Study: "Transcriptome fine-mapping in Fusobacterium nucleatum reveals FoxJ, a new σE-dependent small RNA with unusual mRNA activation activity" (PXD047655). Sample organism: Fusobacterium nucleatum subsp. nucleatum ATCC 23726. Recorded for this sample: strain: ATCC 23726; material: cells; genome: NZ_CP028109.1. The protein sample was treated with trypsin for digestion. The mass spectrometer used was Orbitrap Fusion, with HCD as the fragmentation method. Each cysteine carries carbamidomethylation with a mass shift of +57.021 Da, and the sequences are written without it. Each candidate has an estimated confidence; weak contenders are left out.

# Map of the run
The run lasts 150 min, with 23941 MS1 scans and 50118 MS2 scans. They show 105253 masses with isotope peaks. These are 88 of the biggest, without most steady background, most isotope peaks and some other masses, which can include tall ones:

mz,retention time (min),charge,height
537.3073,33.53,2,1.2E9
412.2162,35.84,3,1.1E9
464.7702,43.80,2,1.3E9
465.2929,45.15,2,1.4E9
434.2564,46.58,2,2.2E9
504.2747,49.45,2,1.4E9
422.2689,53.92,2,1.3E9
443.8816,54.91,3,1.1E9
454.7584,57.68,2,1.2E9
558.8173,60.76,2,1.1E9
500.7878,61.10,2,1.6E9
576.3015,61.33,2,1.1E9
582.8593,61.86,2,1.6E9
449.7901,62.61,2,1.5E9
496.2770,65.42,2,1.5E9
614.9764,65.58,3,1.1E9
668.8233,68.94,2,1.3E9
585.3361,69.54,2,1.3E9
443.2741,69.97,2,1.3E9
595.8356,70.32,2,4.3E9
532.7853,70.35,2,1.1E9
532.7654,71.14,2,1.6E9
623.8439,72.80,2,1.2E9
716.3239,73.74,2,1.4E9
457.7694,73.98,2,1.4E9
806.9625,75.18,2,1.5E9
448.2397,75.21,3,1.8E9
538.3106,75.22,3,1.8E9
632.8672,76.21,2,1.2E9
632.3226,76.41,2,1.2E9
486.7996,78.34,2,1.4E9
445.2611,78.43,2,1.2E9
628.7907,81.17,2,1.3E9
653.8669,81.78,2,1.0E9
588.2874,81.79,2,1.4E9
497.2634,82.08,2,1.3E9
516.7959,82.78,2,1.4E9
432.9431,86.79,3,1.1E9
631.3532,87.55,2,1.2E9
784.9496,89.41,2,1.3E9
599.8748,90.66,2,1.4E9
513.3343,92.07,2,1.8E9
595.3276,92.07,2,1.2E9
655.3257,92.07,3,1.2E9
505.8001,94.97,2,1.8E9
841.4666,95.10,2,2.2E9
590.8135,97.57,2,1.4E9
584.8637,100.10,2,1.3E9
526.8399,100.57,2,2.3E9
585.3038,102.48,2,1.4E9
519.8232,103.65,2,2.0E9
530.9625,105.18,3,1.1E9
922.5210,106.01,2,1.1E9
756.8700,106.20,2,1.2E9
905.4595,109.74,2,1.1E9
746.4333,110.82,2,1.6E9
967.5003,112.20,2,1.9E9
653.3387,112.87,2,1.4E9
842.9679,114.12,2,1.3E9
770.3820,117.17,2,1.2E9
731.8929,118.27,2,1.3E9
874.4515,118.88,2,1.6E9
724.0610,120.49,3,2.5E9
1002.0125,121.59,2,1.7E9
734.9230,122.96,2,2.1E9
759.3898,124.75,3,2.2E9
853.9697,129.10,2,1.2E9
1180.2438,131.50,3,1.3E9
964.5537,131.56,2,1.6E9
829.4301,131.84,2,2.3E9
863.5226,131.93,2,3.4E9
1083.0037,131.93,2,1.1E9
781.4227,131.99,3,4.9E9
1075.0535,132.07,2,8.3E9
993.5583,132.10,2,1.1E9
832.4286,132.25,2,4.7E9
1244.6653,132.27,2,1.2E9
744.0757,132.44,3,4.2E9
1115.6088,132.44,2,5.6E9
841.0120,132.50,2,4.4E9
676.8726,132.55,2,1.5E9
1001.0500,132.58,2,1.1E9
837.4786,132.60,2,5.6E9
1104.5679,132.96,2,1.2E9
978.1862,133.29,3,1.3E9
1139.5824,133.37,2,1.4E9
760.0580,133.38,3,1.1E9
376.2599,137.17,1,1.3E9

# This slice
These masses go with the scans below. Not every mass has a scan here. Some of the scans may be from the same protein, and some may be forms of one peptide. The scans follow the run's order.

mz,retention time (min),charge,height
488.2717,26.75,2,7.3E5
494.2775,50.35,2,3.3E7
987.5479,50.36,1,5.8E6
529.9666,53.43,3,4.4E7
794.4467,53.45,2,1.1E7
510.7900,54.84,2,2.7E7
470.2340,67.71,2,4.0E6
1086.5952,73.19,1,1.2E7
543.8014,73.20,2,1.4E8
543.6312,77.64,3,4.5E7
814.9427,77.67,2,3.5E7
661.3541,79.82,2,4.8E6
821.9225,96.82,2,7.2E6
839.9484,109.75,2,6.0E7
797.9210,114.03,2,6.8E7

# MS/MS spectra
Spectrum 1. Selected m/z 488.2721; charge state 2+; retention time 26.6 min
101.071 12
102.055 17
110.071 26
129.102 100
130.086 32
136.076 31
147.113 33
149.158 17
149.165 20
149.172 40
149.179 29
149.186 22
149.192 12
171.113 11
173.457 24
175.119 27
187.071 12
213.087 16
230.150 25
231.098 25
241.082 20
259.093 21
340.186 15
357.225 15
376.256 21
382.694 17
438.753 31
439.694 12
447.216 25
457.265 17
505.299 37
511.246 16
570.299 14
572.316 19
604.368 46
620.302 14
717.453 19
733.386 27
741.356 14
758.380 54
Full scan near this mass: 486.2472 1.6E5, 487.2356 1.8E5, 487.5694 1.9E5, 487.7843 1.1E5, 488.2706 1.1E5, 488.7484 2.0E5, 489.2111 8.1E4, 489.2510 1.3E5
Peaks accounted for: 129.102: y1-18; 604.368: y5; 505.299: y4; 147.113: y1; 130.086: y1-17; 231.098: a2; 376.256: y3; 259.093: b2; 241.082: b2-18; 717.453: y6; 102.055: a1
ID: EEIVETKK
ID confidence: high
Source protein: Methionine--tRNA ligase (metG, Q8RE57)

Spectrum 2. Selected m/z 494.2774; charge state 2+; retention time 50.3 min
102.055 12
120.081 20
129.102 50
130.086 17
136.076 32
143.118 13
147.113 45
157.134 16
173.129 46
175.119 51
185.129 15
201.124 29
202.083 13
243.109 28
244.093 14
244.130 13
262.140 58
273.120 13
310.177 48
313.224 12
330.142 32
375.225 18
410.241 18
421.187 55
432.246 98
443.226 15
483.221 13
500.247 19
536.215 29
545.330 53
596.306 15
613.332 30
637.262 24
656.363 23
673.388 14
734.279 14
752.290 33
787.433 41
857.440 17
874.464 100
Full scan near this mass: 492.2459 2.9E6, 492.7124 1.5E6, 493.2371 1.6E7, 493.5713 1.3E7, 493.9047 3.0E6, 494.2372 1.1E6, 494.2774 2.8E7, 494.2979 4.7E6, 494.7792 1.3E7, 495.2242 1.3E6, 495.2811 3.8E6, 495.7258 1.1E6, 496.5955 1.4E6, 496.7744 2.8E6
Peaks accounted for: 874.464: y8; 432.246: y4; 262.140: y2; 545.330: y5; 129.102: y1-18; 173.129: a2; 147.113: y1; 787.433: y7; 330.142: internal SNQ; 613.332: b6; 201.124: b2; 243.109: internal NQ; 656.363: y6-17; 375.225: y3; 130.086: y1-17; 857.440: y8-17; 596.306: b6-17; 443.226: b4; 673.388: y6; 202.083: internal SN; 244.130: y2-18
ID: ISNQLGIDK
ID confidence: high
Source protein: Methionine--tRNA ligase (metG, Q8RE57)
Probably co-isolated: KAINEGIDTDMDR (3+, m/z 493.24): 175.119: y1; 313.224: b3; 421.187: y3; 536.215: y4; 637.262: y5; 752.290: y6

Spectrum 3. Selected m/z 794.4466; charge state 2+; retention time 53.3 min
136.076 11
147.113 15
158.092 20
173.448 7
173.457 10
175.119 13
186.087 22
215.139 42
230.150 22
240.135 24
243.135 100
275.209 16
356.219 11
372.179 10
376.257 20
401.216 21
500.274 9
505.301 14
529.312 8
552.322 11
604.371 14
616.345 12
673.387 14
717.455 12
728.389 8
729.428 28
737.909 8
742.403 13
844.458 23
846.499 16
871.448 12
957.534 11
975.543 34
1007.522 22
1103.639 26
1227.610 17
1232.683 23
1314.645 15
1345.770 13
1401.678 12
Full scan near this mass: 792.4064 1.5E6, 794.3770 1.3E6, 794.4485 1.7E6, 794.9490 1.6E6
Compared with scan 1, this peptide measures about 612.35 Da heavier. The peaks in common include scan 1's y1, y3, y4, y5 and y6. Moved by the same mass: that scan's b2 to 871.448 (b7 here).
Peaks accounted for: 243.135: b2; 215.139: a2; 975.543: y8; 1103.639: y9; 1232.683: y10; 230.150: internal TK; 376.257: y3; 275.209: y2; 846.499: y7; 147.113: y1; 673.387: y11(2+); 505.301: y4; 604.371: y5; 1345.770: y11; 742.403: b6; 871.448: b7; 717.455: y6; 356.219: b3; 552.322: y9(2+); 957.534: y8-18; 372.179: internal EIE; 500.274: internal EIEK; 737.909: y12(2+)
ID: IEIEKEEIVETKK
ID confidence: high
Source protein: Methionine--tRNA ligase (metG, Q8RE57)
Probably co-isolated: NASSGYYDLSKPER (2+, m/z 793.88): 175.119: y1; 186.087: b2; 401.216: y3; 529.312: y4; 616.345: y5; 729.428: y6; 844.458: y7; 1007.522: y8; 1227.610: y10; 1314.645: y11; 1401.678: y12

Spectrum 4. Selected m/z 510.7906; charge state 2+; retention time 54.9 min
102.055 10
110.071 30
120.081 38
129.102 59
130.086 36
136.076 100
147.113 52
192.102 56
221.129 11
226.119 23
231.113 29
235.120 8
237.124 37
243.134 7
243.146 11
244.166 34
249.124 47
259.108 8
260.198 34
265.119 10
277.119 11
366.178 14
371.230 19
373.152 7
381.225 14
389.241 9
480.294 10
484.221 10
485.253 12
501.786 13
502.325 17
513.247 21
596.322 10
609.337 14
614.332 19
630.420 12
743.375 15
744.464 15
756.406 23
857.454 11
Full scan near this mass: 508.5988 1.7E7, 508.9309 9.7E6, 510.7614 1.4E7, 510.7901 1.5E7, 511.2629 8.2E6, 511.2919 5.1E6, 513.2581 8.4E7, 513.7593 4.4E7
Peaks accounted for: 129.102: y1-18; 147.113: y1; 249.124: a2; 120.081: imm(F); 130.086: y1-17; 260.198: y2; 371.230: y3-18; 614.332: b5-18; 502.325: y4; 744.464: y6; 743.375: b6-18; 501.786: precursor-18(2+); 630.420: y5; 277.119: b2; 243.146: internal NK; 102.055: a1; 389.241: y3; 259.108: b2-18; 243.134: internal IE; 373.152: b3-18
ID: EFNKIEIK
ID confidence: high
Source protein: Methionine--tRNA ligase (metG, Q8RE57)

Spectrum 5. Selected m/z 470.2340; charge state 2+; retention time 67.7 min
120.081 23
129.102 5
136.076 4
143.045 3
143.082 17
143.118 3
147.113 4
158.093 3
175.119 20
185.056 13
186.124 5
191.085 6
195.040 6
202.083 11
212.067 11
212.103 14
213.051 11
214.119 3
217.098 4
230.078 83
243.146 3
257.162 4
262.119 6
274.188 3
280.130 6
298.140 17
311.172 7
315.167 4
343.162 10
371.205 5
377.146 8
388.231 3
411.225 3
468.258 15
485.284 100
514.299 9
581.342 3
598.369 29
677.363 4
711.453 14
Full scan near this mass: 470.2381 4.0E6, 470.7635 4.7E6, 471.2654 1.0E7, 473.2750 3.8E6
Peaks accounted for: 120.081: imm(F); 175.119: y1; 514.299: y4; 136.076: imm(Y); 677.363: y5; 158.093: y1-17
ID: FDYPLER
ID confidence: very low
Runners-up: SMFNDVVK (very low)
Another sequence also explains some of the peaks.
Probably co-isolated: DNLLPNVR (2+, m/z 470.76): 230.078: b2; 274.188: y2; 343.162: b3; 388.231: y3; 485.284: y4; 598.369: y5; 711.453: y6

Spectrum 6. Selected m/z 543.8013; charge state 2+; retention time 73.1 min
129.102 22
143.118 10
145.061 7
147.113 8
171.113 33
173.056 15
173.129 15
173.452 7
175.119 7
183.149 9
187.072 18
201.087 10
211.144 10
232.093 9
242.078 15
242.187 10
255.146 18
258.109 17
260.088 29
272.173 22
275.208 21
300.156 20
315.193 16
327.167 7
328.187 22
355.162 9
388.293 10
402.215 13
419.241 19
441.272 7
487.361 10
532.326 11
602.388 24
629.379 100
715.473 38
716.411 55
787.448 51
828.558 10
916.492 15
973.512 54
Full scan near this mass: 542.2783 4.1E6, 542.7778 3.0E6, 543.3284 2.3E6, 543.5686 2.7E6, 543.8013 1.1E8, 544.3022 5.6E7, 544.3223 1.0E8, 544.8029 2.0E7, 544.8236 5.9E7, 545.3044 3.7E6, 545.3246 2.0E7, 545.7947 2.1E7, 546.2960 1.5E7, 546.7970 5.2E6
Peaks accounted for: 629.379: y5; 716.411: y6; 973.512: y9; 787.448: y7; 171.113: b2; 272.173: y2; 300.156: b3; 419.241: y3; 255.146: y2-17; 187.072: internal GE; 258.109: internal GEA; 315.193: y5(2+); 916.492: y8; 402.215: y3-17; 532.326: y4; 143.118: a2; 201.087: internal EA; 211.144: internal PI; 183.149: internal PI-28; 175.119: y1
ID: LGEASPIFPR
ID confidence: high
Source protein: Methionine--tRNA ligase (metG, Q8RE57)

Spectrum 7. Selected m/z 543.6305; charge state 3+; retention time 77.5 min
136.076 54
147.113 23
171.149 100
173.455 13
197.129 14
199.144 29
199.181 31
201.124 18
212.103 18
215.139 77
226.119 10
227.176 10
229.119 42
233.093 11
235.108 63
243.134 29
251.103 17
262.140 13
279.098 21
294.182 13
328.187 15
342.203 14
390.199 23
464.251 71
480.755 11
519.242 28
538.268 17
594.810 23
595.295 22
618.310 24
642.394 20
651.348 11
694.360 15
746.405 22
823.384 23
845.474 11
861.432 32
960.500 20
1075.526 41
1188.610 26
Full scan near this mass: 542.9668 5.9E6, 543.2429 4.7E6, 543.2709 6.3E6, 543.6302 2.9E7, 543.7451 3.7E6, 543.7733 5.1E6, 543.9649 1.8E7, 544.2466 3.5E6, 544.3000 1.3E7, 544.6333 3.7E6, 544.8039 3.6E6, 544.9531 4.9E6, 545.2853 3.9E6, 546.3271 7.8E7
Peaks accounted for: 171.149: a2; 215.139: internal EI-28; 229.119: internal VE; 1075.526: y10; 861.432: y8; 199.181: internal IL-28; 243.134: internal EI; 199.144: b2; 519.242: y5; 1188.610: y11; 618.310: y6; 594.810: y11(2+); 390.199: y4; 147.113: y1; 746.405: y7; 960.500: y9; 201.124: internal VE-28; 538.268: y10(2+); 328.187: b3; 342.203: internal VEI; 262.140: y2; 651.348: y12(2+); 480.755: y9(2+); 227.176: internal IL
ID: VVEILDVDKVEGADK
ID confidence: high
Source protein: Methionine--tRNA ligase (metG, Q8RE57)

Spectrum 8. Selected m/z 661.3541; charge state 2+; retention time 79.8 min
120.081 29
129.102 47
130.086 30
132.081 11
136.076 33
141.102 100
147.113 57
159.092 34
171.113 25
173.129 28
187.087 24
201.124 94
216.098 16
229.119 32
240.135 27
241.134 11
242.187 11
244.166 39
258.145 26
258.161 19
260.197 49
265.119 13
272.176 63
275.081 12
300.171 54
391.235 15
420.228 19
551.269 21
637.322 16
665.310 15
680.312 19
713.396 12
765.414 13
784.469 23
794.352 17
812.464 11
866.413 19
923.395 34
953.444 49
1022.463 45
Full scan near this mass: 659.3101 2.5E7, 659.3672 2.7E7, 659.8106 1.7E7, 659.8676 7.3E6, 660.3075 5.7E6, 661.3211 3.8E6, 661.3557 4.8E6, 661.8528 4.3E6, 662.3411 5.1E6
Peaks accounted for: 201.124: a2; 147.113: y1; 260.197: y2; 129.102: y1-18; 229.119: b2; 130.086: y1-17; 120.081: imm(F); 637.322: y5; 765.414: y6; 242.187: y2-18
ID: DITNLKFDDIK
ID confidence: low
Runners-up: DITNIKFDDIK (low)
These differ only by I and L, which have the same mass.
Source protein: Methionine--tRNA ligase (metG, Q8RE57)
Probably co-isolated: IWVEECNFPK (2+, m/z 661.32): 244.166: y2; 300.171: b2; 391.235: y3; 665.310: y5; 794.352: y6; 923.395: y7; 1022.463: y8

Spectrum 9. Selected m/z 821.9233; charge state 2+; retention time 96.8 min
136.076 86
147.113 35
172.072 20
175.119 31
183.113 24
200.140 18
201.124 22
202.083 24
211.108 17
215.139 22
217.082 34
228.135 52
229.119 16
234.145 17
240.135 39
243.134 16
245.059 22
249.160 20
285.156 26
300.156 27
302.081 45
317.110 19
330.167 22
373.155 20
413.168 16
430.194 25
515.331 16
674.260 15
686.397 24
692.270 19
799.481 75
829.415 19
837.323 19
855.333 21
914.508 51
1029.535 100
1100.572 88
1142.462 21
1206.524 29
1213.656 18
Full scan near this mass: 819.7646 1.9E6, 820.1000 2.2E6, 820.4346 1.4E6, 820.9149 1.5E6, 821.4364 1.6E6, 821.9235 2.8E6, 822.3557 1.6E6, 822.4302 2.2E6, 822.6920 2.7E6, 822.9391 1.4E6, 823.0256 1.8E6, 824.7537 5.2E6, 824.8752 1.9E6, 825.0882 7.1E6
Peaks accounted for: 1029.535: y9; 1100.572: y10; 799.481: y7; 228.135: b2; 914.508: y8; 175.119: y1; 300.156: internal DLA; 285.156: internal LGN; 430.194: b4; 202.083: internal NS; 686.397: y6; 201.124: internal DL-28; 172.072: internal GN; 317.110: internal NSD; 200.140: a2; 1213.656: y11; 211.108: b2-17; 413.168: b4-17; 229.119: internal DL; 515.331: y4
ID: LNSDLAN[Deamidated]DLGNLLNR
ID confidence: high
Source protein: Methionine--tRNA ligase (metG, Q8RE57)

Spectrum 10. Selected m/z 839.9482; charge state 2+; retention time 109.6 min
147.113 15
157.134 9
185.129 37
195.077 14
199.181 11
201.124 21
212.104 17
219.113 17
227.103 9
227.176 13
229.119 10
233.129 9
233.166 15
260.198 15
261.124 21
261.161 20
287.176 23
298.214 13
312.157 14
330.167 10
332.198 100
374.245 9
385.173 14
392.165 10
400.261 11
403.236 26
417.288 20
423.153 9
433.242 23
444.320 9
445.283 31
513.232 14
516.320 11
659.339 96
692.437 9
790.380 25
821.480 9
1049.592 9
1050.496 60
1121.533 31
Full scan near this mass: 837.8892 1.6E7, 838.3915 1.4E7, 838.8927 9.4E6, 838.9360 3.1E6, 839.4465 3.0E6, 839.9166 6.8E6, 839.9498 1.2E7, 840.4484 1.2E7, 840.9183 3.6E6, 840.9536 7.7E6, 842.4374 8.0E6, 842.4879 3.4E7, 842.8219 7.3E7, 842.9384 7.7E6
Peaks accounted for: 332.198: b3; 659.339: y6; 1050.496: y9; 185.129: b2; 1121.533: y10; 445.283: b4; 790.380: y7; 433.242: y4; 261.124: internal PY; 417.288: a4; 261.161: internal FL; 219.113: internal AF; 233.166: internal FL-28; 147.113: y1; 513.232: internal PESAQ; 385.173: internal PESA; 298.214: internal LIA; 227.176: internal LI; 199.181: internal LI-28; 392.165: internal PYM; 227.103: internal PE; 233.129: internal PY-28; 374.245: internal FLI; 157.134: a2
ID: IAFLIAPYMPESAQK
ID confidence: high
Source protein: Methionine--tRNA ligase (metG, Q8RE57)

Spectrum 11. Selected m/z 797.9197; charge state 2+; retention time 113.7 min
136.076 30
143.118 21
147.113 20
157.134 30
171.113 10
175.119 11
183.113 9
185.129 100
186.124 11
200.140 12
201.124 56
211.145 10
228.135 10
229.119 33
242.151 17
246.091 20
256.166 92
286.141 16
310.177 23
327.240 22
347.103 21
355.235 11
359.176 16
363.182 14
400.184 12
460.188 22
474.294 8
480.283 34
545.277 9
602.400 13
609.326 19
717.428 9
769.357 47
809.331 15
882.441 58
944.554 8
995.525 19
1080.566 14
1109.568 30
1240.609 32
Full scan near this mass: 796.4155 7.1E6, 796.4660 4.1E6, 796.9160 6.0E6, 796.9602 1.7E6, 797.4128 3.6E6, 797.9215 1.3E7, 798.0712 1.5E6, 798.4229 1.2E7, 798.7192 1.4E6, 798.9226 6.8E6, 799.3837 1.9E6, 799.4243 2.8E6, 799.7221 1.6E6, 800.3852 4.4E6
Peaks accounted for: 185.129: b2; 256.166: b3; 882.441: y7; 769.357: y6; 480.283: y4; 1240.609: y10; 1109.568: y9; 157.134: a2; 136.076: imm(Y); 310.177: y2; 327.240: a4; 460.188: internal LCEG; 143.118: internal AV-28; 347.103: internal CEG; 147.113: y1; 246.091: internal MN; 609.326: y5; 995.525: y8; 242.151: internal AAV; 359.176: internal MNI; 200.140: internal NI-28; 355.235: b4; 228.135: internal NI; 171.113: internal AV
ID: LAAVMNILCEGLYK
ID confidence: high
Source protein: Methionine--tRNA ligase (metG, Q8RE57)

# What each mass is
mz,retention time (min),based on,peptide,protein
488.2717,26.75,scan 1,EEIVETKK,metG
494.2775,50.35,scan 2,ISNQLGIDK,metG
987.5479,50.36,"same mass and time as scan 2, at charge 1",ISNQLGIDK,metG
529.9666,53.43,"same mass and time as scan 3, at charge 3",IEIEKEEIVETKK,metG
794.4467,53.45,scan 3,IEIEKEEIVETKK,metG
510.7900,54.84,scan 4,EFNKIEIK,metG
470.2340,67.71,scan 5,FDYPLER (only a guess),-
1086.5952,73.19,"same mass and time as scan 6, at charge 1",LGEASPIFPR,metG
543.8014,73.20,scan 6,LGEASPIFPR,metG
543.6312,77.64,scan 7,VVEILDVDKVEGADK,metG
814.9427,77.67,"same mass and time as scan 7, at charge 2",VVEILDVDKVEGADK,metG
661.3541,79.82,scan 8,DITNLKFDDIK (I or L uncertain),metG
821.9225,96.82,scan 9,LNSDLAN[Deamidated]DLGNLLNR,metG
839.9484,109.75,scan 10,IAFLIAPYMPESAQK,metG
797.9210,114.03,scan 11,LAAVMNILCEGLYK,metG

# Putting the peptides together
- Scans 1, 2, 3, 4, 6, 7, 8, 9, 10 and 11: 10 peptides of Methionine--tRNA ligase (metG, Q8RE57). These scans cover residues 346-360, 442-490, 501-523 and 535-557 of its 636 residues.